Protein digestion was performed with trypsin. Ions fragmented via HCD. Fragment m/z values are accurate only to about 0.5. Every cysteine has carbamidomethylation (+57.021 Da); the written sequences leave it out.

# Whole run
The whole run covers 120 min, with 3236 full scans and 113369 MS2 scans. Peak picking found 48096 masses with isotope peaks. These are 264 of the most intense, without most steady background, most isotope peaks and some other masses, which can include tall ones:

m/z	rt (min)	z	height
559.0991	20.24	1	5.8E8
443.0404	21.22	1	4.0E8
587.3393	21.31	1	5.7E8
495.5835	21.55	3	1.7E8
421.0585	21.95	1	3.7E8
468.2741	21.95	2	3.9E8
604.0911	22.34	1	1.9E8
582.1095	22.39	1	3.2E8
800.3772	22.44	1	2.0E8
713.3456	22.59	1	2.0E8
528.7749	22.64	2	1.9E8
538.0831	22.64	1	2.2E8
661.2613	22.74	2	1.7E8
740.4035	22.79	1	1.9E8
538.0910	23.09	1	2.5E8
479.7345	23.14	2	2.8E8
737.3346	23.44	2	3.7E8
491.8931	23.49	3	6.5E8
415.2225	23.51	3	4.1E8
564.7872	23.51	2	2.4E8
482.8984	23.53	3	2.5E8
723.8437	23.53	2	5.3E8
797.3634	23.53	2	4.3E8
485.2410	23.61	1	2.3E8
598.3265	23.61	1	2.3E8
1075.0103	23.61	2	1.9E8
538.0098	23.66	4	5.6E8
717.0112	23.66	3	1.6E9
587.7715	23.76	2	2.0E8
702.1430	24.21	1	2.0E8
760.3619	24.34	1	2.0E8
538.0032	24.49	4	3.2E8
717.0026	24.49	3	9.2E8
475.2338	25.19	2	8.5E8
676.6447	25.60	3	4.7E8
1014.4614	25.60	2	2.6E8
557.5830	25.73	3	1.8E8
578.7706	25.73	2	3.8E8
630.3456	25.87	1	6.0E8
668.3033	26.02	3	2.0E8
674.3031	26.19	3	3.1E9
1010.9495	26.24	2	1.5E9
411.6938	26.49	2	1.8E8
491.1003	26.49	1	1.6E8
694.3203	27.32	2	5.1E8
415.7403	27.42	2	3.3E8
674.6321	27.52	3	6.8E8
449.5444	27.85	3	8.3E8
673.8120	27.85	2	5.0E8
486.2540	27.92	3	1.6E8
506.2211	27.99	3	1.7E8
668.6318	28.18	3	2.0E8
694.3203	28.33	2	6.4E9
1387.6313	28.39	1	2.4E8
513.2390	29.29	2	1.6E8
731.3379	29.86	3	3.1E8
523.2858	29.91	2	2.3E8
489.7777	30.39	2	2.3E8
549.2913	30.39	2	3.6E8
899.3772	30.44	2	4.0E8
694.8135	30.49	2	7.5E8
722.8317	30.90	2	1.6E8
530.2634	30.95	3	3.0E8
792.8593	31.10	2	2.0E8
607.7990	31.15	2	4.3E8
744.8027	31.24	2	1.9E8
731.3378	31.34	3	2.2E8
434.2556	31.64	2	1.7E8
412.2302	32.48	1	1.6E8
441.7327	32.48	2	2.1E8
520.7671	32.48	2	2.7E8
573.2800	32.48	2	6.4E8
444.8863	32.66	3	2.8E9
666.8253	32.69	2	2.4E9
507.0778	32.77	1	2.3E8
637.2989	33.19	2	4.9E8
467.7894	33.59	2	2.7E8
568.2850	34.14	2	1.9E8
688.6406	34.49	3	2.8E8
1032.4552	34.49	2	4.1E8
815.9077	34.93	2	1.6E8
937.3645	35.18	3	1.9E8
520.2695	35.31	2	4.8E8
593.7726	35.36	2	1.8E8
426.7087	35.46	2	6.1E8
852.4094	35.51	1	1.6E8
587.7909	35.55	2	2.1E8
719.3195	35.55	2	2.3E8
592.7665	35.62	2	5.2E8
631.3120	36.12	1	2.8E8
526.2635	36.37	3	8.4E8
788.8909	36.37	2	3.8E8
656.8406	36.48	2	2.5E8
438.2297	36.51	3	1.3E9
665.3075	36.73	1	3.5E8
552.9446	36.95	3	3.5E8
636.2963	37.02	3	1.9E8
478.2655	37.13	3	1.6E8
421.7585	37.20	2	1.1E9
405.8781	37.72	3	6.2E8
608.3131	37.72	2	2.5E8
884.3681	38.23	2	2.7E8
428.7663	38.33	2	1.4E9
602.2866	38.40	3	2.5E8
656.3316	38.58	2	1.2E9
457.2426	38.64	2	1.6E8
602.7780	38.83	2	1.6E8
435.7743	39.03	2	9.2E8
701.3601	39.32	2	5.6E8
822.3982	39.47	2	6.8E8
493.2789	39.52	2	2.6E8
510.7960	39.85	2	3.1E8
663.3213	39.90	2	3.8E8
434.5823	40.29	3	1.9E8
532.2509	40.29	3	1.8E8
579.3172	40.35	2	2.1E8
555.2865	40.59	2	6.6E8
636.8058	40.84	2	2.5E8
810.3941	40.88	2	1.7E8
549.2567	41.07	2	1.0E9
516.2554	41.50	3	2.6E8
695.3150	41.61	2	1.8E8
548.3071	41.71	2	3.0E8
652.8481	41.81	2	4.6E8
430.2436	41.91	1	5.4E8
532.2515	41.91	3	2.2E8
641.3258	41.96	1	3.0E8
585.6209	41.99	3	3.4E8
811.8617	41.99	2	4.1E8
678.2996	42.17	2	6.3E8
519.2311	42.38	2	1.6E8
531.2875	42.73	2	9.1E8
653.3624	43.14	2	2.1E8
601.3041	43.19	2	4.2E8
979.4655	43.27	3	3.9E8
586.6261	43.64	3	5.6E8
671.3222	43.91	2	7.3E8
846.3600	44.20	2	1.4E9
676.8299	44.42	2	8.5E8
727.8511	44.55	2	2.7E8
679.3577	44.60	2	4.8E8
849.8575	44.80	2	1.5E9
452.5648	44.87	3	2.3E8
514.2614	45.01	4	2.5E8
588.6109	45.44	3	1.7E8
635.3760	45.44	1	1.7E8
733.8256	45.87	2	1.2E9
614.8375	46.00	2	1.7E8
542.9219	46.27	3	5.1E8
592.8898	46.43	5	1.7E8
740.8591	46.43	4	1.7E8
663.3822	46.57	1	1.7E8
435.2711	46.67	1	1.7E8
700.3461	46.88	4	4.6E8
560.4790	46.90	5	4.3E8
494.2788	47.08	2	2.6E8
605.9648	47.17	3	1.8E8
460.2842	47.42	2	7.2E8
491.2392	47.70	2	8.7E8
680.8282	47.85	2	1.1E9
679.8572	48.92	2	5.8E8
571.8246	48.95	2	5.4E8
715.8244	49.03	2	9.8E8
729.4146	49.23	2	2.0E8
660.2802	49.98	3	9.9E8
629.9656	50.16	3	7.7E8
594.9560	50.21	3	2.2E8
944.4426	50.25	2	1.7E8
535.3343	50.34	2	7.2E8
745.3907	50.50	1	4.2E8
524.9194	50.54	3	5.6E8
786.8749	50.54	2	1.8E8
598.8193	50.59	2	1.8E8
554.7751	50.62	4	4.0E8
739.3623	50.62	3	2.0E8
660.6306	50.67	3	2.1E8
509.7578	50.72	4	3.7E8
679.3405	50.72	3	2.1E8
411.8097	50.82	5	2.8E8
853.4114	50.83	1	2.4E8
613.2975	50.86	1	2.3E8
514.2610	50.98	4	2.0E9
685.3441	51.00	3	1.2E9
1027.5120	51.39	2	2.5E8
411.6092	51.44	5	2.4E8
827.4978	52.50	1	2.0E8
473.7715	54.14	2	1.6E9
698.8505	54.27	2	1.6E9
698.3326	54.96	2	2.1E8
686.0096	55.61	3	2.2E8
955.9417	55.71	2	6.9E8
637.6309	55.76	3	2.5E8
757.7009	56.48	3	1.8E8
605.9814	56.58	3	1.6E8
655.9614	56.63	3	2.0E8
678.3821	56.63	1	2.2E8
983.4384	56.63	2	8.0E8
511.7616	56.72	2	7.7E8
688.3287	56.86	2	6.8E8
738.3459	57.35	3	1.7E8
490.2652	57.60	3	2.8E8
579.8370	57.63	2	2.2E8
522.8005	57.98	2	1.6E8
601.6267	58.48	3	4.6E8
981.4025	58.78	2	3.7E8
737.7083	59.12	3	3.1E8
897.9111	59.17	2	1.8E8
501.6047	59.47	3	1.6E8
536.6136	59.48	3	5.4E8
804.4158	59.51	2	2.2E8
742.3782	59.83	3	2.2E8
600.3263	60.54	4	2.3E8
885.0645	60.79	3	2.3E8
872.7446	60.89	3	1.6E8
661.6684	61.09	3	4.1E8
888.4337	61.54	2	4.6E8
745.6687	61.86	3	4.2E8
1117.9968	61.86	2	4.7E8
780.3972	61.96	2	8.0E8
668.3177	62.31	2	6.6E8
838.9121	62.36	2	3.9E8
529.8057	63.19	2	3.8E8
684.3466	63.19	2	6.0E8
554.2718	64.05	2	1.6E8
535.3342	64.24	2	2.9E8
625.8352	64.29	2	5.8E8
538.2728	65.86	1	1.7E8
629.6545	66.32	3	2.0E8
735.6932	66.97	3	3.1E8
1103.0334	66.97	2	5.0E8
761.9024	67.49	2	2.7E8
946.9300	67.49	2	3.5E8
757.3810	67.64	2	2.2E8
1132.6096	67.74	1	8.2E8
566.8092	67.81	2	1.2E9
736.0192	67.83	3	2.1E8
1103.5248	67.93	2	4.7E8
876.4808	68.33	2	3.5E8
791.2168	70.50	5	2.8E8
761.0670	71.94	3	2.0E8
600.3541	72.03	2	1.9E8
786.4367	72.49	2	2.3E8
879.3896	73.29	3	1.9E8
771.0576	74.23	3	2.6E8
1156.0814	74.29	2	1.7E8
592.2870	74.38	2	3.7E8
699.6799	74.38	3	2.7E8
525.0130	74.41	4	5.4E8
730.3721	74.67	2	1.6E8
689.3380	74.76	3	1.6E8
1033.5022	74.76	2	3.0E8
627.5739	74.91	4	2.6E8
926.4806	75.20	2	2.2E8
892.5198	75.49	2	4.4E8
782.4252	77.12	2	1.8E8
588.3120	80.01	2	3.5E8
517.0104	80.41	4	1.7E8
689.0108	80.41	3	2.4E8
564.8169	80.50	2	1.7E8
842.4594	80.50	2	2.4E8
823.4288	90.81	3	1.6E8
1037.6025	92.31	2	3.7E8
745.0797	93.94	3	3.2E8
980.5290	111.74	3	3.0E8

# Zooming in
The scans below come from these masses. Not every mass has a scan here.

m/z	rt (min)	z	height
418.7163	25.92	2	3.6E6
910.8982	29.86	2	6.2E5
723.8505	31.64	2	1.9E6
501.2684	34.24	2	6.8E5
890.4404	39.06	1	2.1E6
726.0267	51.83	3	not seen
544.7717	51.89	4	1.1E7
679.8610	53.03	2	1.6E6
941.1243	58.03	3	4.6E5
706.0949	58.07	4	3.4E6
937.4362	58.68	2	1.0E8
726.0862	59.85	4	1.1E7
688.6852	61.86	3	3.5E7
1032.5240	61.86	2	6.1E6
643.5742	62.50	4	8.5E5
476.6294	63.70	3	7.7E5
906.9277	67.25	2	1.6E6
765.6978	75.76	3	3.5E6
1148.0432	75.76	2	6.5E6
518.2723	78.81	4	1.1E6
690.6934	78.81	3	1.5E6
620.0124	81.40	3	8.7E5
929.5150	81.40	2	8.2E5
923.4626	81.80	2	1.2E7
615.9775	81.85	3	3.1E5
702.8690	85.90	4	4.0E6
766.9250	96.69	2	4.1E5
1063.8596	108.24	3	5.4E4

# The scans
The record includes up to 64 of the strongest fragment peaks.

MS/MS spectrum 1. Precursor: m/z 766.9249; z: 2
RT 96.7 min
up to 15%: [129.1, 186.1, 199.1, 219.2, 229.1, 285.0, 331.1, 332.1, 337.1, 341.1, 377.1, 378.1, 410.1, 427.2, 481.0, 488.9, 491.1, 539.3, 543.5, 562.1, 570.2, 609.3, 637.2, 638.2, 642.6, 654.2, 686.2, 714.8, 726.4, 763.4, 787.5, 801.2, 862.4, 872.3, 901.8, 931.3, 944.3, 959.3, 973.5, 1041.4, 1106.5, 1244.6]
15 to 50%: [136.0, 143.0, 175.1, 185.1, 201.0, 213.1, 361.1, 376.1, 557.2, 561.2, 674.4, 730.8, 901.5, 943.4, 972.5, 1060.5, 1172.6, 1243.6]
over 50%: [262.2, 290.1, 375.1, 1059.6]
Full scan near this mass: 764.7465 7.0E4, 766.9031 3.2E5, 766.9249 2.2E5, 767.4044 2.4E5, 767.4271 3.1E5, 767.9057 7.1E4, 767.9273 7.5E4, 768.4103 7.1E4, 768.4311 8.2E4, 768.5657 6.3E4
Plausible peptides: {"[Carbamyl]-VFALSANLIAIDSR": "probable"}
Interpreted peaks:
  175.1 y1
  674.4 y6
  787.5 y7
  901.5 y8
  1059.6 y10
  1172.6 y11
  1243.6 y12
  143.0 b1
  290.1 b2
  361.1 b3
  1041.4 y10-H2O
  262.2 a2 or y2
  561.2 y5 or b5
  972.5 y9 or b9
  1060.5 y10 isotope
  1244.6 y12 isotope

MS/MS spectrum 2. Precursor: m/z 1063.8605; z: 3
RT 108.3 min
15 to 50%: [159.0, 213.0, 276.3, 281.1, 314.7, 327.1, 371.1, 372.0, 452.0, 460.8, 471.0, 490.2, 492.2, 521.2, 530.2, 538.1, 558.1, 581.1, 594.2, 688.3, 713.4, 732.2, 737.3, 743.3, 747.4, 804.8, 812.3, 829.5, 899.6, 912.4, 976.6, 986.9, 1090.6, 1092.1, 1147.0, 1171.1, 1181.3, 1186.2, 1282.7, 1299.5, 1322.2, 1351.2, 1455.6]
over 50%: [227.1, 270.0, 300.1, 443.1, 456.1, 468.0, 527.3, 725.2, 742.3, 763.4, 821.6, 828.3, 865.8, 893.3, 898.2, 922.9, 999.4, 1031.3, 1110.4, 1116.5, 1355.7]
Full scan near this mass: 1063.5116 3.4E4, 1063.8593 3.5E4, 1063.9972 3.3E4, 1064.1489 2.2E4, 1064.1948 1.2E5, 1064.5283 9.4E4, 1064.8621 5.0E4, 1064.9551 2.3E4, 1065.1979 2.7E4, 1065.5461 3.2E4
Plausible peptides: {"[Carbamyl]-LIADAWNAIPDNLDAVVDLQGGGHSYFFK": "possible"}
Interpreted peaks:
  828.3 y6
  999.4 y9
  1355.7 y12
  1147.0 y21^2+
  270.0 b2
  456.1 b4
  527.3 b5
  713.4 b6
  898.2 b8
  159.0 imm W

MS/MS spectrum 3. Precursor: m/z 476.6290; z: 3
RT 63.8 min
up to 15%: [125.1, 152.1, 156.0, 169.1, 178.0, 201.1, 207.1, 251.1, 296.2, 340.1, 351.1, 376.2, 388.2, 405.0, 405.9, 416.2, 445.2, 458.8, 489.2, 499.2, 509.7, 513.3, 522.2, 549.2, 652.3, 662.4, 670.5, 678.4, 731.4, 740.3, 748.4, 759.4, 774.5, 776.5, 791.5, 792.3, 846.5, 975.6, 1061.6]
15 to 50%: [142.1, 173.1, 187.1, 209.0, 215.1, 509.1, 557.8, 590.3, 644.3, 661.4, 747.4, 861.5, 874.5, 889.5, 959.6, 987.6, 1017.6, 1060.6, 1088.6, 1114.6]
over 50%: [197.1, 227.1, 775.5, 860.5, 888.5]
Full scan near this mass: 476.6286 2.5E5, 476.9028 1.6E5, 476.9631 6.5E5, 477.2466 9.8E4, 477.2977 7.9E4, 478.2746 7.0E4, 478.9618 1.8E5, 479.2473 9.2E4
Plausible peptides: {"LTVPPRPLTLLHA": "confident"}
Interpreted peaks:
  227.1 y2
  340.1 y3
  1017.6 y9
  1114.6 y10
  557.8 y10^2+
  215.1 b2
  874.5 b8
  975.6 b9
  1088.6 b10
  197.1 b2-H2O
  187.1 a2

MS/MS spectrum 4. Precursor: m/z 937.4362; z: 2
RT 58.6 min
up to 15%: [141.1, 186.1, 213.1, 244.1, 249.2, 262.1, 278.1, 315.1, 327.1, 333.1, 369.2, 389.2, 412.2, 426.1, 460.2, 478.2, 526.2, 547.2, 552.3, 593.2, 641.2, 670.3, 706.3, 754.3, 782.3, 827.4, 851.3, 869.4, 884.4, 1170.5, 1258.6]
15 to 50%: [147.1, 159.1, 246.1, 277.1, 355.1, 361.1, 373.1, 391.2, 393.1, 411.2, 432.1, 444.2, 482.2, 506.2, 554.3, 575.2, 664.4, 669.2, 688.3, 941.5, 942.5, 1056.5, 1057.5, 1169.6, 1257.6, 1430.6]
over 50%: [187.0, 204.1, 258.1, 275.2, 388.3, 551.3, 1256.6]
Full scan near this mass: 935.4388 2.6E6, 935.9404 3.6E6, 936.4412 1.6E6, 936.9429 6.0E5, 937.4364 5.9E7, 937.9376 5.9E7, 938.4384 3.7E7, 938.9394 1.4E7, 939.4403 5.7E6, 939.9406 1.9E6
Plausible peptides: no reliable match

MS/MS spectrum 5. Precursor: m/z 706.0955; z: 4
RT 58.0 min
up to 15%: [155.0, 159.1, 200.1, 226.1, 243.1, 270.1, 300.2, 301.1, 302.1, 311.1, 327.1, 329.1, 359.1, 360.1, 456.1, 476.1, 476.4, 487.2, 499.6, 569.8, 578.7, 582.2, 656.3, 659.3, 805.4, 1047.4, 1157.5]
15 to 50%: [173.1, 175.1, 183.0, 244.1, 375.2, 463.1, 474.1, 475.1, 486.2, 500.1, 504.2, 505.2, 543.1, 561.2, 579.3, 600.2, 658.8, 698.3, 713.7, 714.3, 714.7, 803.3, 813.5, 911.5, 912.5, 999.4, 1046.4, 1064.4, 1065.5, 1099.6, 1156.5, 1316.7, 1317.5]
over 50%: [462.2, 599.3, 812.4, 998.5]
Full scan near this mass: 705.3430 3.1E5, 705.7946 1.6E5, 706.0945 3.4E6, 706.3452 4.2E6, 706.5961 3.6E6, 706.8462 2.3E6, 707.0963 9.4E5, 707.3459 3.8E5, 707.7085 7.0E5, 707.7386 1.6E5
Plausible peptides: {"FDKLPGFGDSIEAQCGTSVNVHSSLR": "confident"}
Interpreted peaks:
  175.1 y1
  375.2 y3
  462.2 y4
  599.3 y5
  300.2 y5^2+
  698.3 y6
  812.4 y7
  911.5 y8
  998.5 y9
  1099.6 y10
  1156.5 y11
  578.7 y11^2+
  1316.7 y12
  658.8 y12^2+
  504.2 b4
  301.1 b5^2+
  805.4 b7
  1064.4 b10
  582.2 y5-NH3
  486.2 b4-H2O
  1046.4 b10-H2O
  463.1 y4 isotope
  505.2 b4 isotope
  600.2 y5 isotope
  813.5 y7 isotope
  999.4 y9 isotope
  1065.5 b10 isotope
  1157.5 y11 isotope
  1317.5 y12 isotope

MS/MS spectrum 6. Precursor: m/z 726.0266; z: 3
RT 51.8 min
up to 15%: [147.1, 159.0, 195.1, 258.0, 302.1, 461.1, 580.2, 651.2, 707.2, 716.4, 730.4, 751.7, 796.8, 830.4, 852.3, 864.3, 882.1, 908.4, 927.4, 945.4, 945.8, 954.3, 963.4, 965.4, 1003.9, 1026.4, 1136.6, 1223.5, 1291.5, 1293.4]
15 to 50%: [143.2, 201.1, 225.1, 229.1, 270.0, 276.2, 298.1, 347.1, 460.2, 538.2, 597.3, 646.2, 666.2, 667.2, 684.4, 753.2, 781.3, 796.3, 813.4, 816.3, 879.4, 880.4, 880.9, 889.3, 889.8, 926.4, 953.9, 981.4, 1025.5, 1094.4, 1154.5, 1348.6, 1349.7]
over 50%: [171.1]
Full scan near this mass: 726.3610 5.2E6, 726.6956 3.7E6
Plausible peptides: {"VAVEWDQGHEVLESHLAEK": "confident"}
Interpreted peaks:
  147.1 y1
  276.2 y2
  347.1 y3
  460.2 y4
  597.3 y5
  684.4 y6
  813.4 y7
  926.4 y8
  1025.5 y9
  1154.5 y10
  1291.5 y11
  646.2 y11^2+
  1348.6 y12
  889.3 y15^2+
  953.9 y16^2+
  171.1 b2
  270.0 b3
  258.0 y2-H2O
  580.2 y5-NH3
  908.4 y8-H2O
  1136.6 y10-H2O
  143.2 a2
  796.3 y14^2+ or y7-NH3
  159.0 imm W
  461.1 y4 isotope
  927.4 y8 isotope
  1026.4 y9 isotope
  1349.7 y12 isotope

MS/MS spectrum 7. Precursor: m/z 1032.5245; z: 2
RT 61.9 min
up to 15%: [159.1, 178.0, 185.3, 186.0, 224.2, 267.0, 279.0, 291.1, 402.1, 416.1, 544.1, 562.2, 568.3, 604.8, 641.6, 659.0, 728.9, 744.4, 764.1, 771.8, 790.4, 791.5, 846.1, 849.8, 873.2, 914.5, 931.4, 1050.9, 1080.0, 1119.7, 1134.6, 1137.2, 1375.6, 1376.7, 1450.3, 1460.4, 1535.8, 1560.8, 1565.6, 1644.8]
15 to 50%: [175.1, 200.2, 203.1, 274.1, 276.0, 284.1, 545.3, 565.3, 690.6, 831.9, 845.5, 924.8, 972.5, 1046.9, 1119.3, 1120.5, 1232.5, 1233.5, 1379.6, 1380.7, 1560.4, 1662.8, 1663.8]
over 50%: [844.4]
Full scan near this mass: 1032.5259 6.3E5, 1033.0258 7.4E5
Plausible peptides: {"SDAQPSVFLFKPSDEQLR": "confident"}
Interpreted peaks:
  175.1 y1
  545.3 y4
  844.4 y7
  972.5 y8
  1119.7 y9
  1232.5 y10
  1379.6 y11
  690.6 y11^2+
  1662.8 y14
  831.9 y14^2+
  931.4 y16^2+
  203.1 b2
  274.1 b3
  402.1 b4
  186.0 b2-NH3
  568.3 b6-H2O
  845.5 y7 isotope
  1380.7 y11 isotope
  1663.8 y14 isotope

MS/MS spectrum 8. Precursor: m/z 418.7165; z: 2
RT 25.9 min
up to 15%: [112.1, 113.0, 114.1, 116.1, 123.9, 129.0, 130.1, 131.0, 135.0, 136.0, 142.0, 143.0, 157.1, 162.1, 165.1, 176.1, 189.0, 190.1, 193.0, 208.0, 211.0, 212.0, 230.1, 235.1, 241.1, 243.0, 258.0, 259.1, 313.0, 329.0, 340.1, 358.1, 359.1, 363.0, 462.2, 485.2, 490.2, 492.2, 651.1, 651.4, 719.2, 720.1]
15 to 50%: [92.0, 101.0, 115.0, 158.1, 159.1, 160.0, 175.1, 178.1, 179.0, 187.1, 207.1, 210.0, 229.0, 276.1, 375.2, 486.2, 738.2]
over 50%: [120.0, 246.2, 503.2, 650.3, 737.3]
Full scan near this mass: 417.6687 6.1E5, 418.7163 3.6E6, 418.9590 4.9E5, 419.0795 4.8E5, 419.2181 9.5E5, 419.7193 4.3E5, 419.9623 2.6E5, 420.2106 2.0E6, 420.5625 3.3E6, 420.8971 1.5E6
Plausible peptides: {"VSFQEAR": "confident"}
Interpreted peaks:
  175.1 y1
  246.2 y2
  375.2 y3
  503.2 y4
  650.3 y5
  737.3 y6
  187.1 b2
  462.2 b4
  157.1 y1-H2O
  158.1 y1-NH3
  229.0 y2-NH3
  358.1 y3-NH3
  485.2 y4-H2O
  486.2 y4-NH3
  159.1 a2
  120.0 imm F
  738.2 y6 isotope

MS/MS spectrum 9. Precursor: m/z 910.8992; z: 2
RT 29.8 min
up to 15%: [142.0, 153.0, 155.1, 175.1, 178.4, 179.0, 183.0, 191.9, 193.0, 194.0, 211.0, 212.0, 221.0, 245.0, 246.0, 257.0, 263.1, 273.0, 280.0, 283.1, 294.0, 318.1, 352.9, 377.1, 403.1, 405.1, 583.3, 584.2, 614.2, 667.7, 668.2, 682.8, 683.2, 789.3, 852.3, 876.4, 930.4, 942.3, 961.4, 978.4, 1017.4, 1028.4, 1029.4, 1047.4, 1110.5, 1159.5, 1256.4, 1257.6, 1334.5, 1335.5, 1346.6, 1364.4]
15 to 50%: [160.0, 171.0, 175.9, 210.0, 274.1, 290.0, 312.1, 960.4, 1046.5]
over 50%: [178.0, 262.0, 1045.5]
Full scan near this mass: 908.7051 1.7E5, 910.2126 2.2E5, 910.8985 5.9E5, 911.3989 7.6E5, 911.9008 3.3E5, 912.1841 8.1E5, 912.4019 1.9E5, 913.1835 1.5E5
Plausible peptides: unassigned

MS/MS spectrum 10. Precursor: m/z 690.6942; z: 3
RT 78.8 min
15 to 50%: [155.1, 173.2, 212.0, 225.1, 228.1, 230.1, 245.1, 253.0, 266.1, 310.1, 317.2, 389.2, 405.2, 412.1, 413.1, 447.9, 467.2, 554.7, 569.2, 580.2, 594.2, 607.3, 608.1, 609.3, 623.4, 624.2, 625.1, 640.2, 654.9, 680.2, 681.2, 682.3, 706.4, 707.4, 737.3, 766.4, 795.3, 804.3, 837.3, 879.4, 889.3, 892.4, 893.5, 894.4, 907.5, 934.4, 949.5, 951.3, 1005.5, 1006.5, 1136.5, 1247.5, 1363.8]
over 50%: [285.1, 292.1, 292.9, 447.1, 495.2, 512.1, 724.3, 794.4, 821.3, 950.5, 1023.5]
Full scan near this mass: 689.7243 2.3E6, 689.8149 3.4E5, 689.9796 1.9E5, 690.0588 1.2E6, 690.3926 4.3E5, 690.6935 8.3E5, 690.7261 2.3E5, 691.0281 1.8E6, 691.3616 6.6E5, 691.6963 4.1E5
Plausible peptides: {"TKLEDHLEGIINIFHQY": "confident"}
Interpreted peaks:
  310.1 y2
  447.1 y3
  594.2 y4
  707.4 y5
  821.3 y6
  934.4 y7
  495.2 y12^3+
  230.1 b2
  724.3 b6
  837.3 b7
  1023.5 b9
  512.1 b9^2+
  1136.5 b10
  1363.8 b12
  682.3 b12^2+
  292.1 y2-H2O
  804.3 y6-NH3
  212.0 b2-H2O
  706.4 b6-H2O
  569.2 b5-H2O or b10^2+
  447.9 y3 isotope

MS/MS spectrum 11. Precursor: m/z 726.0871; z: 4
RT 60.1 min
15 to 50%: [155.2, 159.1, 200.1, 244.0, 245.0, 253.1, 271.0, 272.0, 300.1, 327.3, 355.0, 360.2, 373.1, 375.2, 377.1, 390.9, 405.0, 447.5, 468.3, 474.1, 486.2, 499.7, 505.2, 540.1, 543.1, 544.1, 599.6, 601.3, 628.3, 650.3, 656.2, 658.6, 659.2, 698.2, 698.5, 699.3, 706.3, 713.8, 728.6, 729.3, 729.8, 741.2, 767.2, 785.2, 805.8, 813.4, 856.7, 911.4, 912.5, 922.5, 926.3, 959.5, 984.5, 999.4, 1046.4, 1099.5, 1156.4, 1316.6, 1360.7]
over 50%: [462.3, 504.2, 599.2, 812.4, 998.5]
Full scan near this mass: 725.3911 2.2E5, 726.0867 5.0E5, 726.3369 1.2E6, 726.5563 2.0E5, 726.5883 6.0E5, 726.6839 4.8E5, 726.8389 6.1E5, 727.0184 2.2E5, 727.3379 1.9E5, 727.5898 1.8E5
Relative to scan 5, the neutral mass is about 79.97 Da heavier. Recurring here: scan 5's y5^2+, y6, y7, y8, y9, y10, y11 and y12.
Plausible peptides: {"FDKLPGFGDS[Phospho]IEAQCGTSVNVHSSLR": "likely"}
Interpreted peaks:
  375.2 y3
  462.3 y4
  599.2 y5
  300.1 y5^2+
  698.2 y6
  812.4 y7
  911.4 y8
  998.5 y9
  499.7 y9^2+
  1099.5 y10
  1156.4 y11
  1316.6 y12
  504.2 b4
  253.1 b4^2+
  601.3 b5
  729.3 b13^2+
  713.8 y13-H2O^2+
  373.1 b3-H2O
  486.2 b4-H2O
  959.5 b9-H2O
  1046.4 b10-H3PO4
  505.2 b4 isotope
  813.4 y7 isotope
  912.5 y8 isotope
  999.4 y9 isotope

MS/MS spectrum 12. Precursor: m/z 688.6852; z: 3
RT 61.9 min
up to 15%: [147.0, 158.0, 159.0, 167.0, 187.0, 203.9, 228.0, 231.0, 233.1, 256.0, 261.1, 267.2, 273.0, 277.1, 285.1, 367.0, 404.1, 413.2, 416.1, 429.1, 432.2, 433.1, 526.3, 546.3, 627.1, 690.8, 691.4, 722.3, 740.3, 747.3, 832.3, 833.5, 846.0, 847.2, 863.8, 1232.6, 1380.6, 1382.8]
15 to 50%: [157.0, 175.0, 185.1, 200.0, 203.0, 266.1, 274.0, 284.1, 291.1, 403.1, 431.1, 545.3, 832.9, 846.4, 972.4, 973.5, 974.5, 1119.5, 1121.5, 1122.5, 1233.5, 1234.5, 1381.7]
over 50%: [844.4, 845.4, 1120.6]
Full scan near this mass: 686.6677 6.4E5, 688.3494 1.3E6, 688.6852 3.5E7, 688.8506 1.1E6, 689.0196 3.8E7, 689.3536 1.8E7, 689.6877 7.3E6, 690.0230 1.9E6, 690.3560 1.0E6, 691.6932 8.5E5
The same neutral mass as scan 7, in a different charge state and at about the same time. Recurring here: that scan's b2, b3, y4, y7, y8, y9, y10 and y11^2+.
Plausible peptides: {"SDAQPSVFLFKPSDEQLR": "confident"}
Interpreted peaks:
  416.1 y3
  545.3 y4
  747.3 y6
  844.4 y7
  972.4 y8
  1119.5 y9
  1232.6 y10
  690.8 y11^2+
  740.3 y12^2+
  203.0 b2
  274.0 b3
  832.3 b8
  157.0 y1-H2O
  185.1 b2-H2O
  256.0 b3-H2O
  175.0 y1 or a2
  546.3 y4 isotope

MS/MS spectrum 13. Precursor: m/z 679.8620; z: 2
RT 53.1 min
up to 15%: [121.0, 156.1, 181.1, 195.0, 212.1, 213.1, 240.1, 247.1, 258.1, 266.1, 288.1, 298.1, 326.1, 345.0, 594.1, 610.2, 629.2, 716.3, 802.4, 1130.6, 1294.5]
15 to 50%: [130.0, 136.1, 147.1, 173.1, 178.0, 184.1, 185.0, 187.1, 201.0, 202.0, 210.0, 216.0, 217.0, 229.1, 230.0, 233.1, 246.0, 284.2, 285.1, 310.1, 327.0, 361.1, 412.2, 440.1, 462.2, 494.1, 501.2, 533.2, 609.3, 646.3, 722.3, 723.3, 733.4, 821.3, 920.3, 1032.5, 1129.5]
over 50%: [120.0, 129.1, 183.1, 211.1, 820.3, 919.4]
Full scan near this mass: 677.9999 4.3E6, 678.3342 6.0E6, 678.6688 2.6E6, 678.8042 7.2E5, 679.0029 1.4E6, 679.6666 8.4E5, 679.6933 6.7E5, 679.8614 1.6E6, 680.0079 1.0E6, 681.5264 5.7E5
Plausible peptides: {"NDPIVSSLATDVK": "confident"}
Interpreted peaks:
  147.1 y1
  246.0 y2
  361.1 y3
  462.2 y4
  533.2 y5
  646.3 y6
  733.4 y7
  820.3 y8
  919.4 y9
  1032.5 y10
  1129.5 y11
  230.0 b2
  327.0 b3
  440.1 b4
  129.1 y1-H2O
  229.1 y2-NH3
  716.3 y7-NH3
  802.4 y8-H2O
  310.1 b3-NH3
  609.3 b6-NH3
  202.0 a2
  412.2 a4
  821.3 y8 isotope
  920.3 y9 isotope
  1130.6 y11 isotope

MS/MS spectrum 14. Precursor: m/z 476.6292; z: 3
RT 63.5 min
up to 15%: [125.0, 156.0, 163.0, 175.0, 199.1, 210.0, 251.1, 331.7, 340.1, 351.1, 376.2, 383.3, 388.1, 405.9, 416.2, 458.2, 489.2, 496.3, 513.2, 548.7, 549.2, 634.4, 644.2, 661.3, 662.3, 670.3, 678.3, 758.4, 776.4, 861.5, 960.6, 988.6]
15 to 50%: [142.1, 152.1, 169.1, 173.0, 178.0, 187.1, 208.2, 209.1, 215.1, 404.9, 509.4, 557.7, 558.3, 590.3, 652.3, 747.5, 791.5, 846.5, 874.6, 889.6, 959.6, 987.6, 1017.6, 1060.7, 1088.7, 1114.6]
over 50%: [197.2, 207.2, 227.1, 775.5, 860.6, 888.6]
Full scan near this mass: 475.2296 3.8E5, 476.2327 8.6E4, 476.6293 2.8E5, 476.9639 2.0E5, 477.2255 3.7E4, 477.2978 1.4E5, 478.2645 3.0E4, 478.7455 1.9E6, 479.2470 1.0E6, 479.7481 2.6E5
The same precursor as scan 3 and at about the same time. Recurring here: that scan's b2, b8, b10, y2, y3, y9, y10 and y10^2+.
Plausible peptides: {"LTVPPRPLTLLHA": "confident"}
Interpreted peaks:
  227.1 y2
  340.1 y3
  1017.6 y9
  509.4 y9^2+
  1114.6 y10
  557.7 y10^2+
  215.1 b2
  874.6 b8
  1088.7 b10
  187.1 a2

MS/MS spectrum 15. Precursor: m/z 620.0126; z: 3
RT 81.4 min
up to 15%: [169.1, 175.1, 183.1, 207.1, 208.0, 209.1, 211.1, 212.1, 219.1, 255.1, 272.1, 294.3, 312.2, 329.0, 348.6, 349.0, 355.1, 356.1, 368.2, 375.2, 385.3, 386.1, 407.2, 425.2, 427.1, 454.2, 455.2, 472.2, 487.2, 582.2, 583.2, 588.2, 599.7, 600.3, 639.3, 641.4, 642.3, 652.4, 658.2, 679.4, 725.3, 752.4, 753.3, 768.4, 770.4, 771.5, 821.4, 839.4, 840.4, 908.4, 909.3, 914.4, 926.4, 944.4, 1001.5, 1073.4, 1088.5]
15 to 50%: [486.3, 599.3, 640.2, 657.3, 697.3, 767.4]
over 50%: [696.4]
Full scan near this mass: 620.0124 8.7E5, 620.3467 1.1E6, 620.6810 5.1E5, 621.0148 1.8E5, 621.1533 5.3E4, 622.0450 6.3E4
Plausible peptides: {"QPFVQGLSSFAPITLPR": "confident"}
Interpreted peaks:
  175.1 y1
  272.1 y2
  385.3 y3
  486.3 y4
  599.3 y5
  696.4 y6
  348.6 y6^2+
  767.4 y7
  1001.5 y9
  1088.5 y10
  472.2 b4
  657.3 b6
  770.4 b7
  944.4 b9
  255.1 y2-NH3
  368.2 y3-NH3
  679.4 y6-NH3
  355.1 b3-H2O
  454.2 b4-H2O
  455.2 b4-NH3
  583.2 b5-NH3
  639.3 b6-H2O
  640.2 b6-NH3
  752.4 b7-H2O
  753.3 b7-NH3
  839.4 b8-H2O
  926.4 b9-H2O
  487.2 y4 isotope
  641.4 b6-NH3 isotope
  658.2 b6 isotope
  697.3 y6 isotope
  768.4 y7 isotope
  771.5 b7 isotope

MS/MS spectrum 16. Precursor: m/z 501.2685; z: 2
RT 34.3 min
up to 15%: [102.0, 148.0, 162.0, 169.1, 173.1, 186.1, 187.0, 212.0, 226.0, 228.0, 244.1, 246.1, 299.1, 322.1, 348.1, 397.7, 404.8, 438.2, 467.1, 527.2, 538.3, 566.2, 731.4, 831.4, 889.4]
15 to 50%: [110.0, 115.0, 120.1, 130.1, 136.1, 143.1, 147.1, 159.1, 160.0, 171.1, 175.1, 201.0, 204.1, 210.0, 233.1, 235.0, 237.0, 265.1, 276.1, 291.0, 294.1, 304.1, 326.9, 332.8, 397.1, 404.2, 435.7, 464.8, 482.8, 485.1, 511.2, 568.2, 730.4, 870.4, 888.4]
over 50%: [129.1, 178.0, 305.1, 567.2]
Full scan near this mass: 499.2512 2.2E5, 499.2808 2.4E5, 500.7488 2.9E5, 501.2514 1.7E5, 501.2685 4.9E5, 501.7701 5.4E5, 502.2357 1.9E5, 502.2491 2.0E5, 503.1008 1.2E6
Plausible peptides: {"LGTYYVTGK": "confident"}
Interpreted peaks:
  147.1 y1
  204.1 y2
  305.1 y3
  404.2 y4
  567.2 y5
  730.4 y6
  831.4 y7
  888.4 y8
  171.1 b2
  129.1 y1-H2O
  186.1 y2-H2O
  870.4 y8-H2O
  143.1 a2
  244.1 a3
  136.1 imm Y
  568.2 y5 isotope
  731.4 y6 isotope
  889.4 y8 isotope

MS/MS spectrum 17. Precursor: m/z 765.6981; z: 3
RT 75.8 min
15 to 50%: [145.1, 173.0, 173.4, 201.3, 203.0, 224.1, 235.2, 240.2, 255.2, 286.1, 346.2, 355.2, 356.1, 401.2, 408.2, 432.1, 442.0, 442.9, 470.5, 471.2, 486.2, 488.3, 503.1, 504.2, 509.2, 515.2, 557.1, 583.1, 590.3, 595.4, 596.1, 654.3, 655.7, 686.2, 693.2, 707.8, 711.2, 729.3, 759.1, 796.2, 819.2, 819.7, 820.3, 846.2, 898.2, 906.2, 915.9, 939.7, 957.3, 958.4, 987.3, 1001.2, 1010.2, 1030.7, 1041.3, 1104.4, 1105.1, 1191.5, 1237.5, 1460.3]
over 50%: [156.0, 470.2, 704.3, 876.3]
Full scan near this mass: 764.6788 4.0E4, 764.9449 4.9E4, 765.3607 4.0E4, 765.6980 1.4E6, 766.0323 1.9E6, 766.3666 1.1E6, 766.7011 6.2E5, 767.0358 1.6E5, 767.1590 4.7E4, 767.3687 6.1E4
Plausible peptides: {"TALDSPSGIDFSDITANSFTVH": "confident"}
Interpreted peaks:
  156.0 y1
  255.2 y2
  503.1 y4
  590.3 y5
  704.3 y6
  876.3 y8
  173.0 b2
  286.1 b3
  401.2 b4
  201.3 b4^2+
  488.3 b5
  729.3 b8
  957.3 b10
  686.2 y6-H2O
  470.2 b5-H2O
  711.2 b8-H2O
  145.1 a2
  596.1 y11^2+ or b12^2+
  654.3 b13^2+ or b7-H2O
  1104.4 y10 or b11
  1191.5 y11 or b12

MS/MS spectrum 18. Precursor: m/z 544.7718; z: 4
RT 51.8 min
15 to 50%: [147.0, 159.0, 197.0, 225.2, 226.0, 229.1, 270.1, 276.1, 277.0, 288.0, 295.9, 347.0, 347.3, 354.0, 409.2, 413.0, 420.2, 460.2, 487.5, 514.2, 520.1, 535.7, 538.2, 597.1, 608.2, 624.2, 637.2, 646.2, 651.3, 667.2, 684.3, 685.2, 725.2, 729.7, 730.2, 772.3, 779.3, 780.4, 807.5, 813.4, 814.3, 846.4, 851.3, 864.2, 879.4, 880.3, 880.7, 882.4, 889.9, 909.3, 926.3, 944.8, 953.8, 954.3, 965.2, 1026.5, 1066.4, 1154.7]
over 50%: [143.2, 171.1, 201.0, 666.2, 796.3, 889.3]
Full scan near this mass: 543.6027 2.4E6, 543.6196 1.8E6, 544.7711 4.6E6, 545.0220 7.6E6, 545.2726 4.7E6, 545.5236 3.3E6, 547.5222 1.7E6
The same neutral mass as scan 6, at another charge and at about the same time. The peaks in common include that scan's y4, y6, y7, y8, y10, y11^2+, y15^2+ and y16^2+.
Plausible peptides: {"VAVEWDQGHEVLESHLAEK": "confident"}
Interpreted peaks:
  147.0 y1
  276.1 y2
  347.3 y3
  460.2 y4
  684.3 y6
  813.4 y7
  926.3 y8
  1154.7 y10
  646.2 y11^2+
  796.3 y14^2+
  889.3 y15^2+
  953.8 y16^2+
  171.1 b2
  270.1 b3
  143.2 a2
  159.0 imm W
  685.2 y6 isotope
  814.3 y7 isotope

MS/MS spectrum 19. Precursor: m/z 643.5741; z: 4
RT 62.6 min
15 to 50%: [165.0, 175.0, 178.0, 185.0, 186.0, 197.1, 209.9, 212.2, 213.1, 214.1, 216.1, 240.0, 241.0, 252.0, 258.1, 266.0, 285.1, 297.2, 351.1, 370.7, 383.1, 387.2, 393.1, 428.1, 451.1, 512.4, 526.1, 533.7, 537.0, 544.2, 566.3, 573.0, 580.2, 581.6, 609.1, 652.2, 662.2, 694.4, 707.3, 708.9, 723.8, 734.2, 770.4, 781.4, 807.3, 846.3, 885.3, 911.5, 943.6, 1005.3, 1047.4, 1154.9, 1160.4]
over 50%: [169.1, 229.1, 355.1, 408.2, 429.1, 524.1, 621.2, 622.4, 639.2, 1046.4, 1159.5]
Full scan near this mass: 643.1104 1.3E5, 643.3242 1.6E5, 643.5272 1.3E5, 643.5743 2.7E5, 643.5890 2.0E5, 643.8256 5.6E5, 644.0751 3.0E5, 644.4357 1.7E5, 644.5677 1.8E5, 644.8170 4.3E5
Plausible peptides: {"QKPDGIFQEDGPVIHQEMIGGFK isolated at M+1": "probable"}
Interpreted peaks:
  351.1 y3
  408.2 y4
  652.2 y6
  781.4 y7
  1046.4 y9
  1159.5 y10
  707.3 y13^2+
  526.1 b5
  639.2 b6
  229.1 a2
  1047.4 y9 isotope
  1160.4 y10 isotope

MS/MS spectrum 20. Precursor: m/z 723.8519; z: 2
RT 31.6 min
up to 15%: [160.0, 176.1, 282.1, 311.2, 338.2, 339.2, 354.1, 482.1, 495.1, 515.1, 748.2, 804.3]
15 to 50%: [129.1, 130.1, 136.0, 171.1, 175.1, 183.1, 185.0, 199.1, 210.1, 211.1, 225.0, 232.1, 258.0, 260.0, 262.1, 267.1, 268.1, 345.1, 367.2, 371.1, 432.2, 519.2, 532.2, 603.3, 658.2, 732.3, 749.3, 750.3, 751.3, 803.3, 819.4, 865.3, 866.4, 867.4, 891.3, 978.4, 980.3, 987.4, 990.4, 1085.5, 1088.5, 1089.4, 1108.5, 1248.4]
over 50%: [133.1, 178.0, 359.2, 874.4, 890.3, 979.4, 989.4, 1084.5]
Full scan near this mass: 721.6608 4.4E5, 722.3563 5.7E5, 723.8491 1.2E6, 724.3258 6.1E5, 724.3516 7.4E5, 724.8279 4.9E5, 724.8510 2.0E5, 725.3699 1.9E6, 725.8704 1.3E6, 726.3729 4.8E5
Plausible peptides: {"VVCVVAANDAGESR": "confident"}
Interpreted peaks:
  175.1 y1
  262.1 y2
  519.2 y5
  748.2 y7
  819.4 y8
  890.3 y9
  989.4 y10
  495.1 y10^2+
  1088.5 y11
  1248.4 y12
  199.1 b2
  359.2 b3
  171.1 a2
  891.3 y9 isotope
  990.4 y10 isotope
  1089.4 y11 isotope

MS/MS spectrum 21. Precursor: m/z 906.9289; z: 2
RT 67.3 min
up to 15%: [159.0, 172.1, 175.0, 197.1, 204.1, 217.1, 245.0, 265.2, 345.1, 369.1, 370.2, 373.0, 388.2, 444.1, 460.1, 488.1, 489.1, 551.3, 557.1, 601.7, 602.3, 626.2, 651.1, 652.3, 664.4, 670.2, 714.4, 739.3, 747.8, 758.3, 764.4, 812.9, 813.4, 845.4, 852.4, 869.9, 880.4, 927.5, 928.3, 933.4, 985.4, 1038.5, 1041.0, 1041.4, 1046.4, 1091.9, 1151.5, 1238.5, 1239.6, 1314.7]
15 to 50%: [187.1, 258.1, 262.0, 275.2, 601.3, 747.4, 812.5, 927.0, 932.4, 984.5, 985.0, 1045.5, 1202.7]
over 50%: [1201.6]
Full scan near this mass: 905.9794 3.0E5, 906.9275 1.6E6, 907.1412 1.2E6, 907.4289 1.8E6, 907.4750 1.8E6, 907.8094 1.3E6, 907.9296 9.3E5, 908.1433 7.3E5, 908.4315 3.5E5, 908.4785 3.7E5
Plausible peptides: {"GEADAMSLD[Dehydrated]GGYLYIAGK": "likely", "GEADAMS[Dehydrated]LDGGYLYIAGK": "unlikely"}
The doubt is over which residue is modified.
Interpreted peaks under the best match:
  204.1 y2
  275.2 y3
  388.2 y4
  551.3 y5
  664.4 y6
  1038.5 y10
  1151.5 y11
  1238.5 y12
  187.1 b2
  258.1 b3
  373.0 b4
  444.1 b5
  557.1 b6-H2O
  159.0 a2
  345.1 a4
  747.4 a8
  1239.6 y12 isotope

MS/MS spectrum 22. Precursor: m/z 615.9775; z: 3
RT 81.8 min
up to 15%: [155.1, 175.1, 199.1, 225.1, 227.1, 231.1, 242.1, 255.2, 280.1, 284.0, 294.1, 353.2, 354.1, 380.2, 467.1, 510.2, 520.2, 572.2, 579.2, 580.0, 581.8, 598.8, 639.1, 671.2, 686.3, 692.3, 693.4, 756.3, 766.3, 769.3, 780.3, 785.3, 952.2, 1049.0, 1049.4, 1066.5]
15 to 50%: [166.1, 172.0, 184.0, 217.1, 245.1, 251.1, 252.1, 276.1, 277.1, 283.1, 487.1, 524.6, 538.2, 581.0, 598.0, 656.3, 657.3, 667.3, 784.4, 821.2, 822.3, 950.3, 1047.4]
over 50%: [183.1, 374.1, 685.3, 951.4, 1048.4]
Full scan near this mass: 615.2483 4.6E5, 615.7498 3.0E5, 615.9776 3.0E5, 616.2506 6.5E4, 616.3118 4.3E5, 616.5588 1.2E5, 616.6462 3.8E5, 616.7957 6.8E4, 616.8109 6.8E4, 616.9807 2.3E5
Plausible peptides: {"LHTDAFVPGQPFELQF": "confident"}
Interpreted peaks:
  166.1 y1
  294.1 y2
  780.3 y6
  251.1 b2
  467.1 b4
  538.2 b5
  685.3 b6
  784.4 b7
  1066.5 b10
  276.1 y2-H2O
  277.1 y2-NH3
  225.1 b4-H2O^2+
  520.2 b5-H2O
  667.3 b6-H2O
  686.3 b6 isotope
  785.3 b7 isotope

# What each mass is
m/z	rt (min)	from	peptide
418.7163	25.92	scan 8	VSFQEAR
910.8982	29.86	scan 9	not assigned
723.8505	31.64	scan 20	VVCVVAANDAGESR
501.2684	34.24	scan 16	LGTYYVTGK
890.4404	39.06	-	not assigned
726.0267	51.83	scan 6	VAVEWDQGHEVLESHLAEK
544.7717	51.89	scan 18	VAVEWDQGHEVLESHLAEK
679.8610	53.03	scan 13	NDPIVSSLATDVK
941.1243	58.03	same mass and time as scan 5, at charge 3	FDKLPGFGDSIEAQCGTSVNVHSSLR
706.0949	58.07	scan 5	FDKLPGFGDSIEAQCGTSVNVHSSLR
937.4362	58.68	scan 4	not assigned
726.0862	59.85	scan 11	FDKLPGFGDS[Phospho]IEAQCGTSVNVHSSLR (uncertain)
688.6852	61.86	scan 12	SDAQPSVFLFKPSDEQLR
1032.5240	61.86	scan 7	SDAQPSVFLFKPSDEQLR
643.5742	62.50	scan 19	QKPDGIFQEDGPVIHQEMIGGFK isolated at M+1
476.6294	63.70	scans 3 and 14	LTVPPRPLTLLHA
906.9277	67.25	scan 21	GEADAMSLD[Dehydrated]GGYLYIAGK (site uncertain)
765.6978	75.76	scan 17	TALDSPSGIDFSDITANSFTVH
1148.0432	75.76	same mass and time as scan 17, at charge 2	TALDSPSGIDFSDITANSFTVH
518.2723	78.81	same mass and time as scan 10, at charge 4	TKLEDHLEGIINIFHQY
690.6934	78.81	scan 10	TKLEDHLEGIINIFHQY
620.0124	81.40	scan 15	QPFVQGLSSFAPITLPR
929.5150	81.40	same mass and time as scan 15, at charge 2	QPFVQGLSSFAPITLPR
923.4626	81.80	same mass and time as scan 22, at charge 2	LHTDAFVPGQPFELQF
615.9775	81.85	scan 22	LHTDAFVPGQPFELQF
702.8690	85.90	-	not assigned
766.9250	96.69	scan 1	[Carbamyl]-VFALSANLIAIDSR
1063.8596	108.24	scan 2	[Carbamyl]-LIADAWNAIPDNLDAVVDLQGGGHSYFFK (only a guess)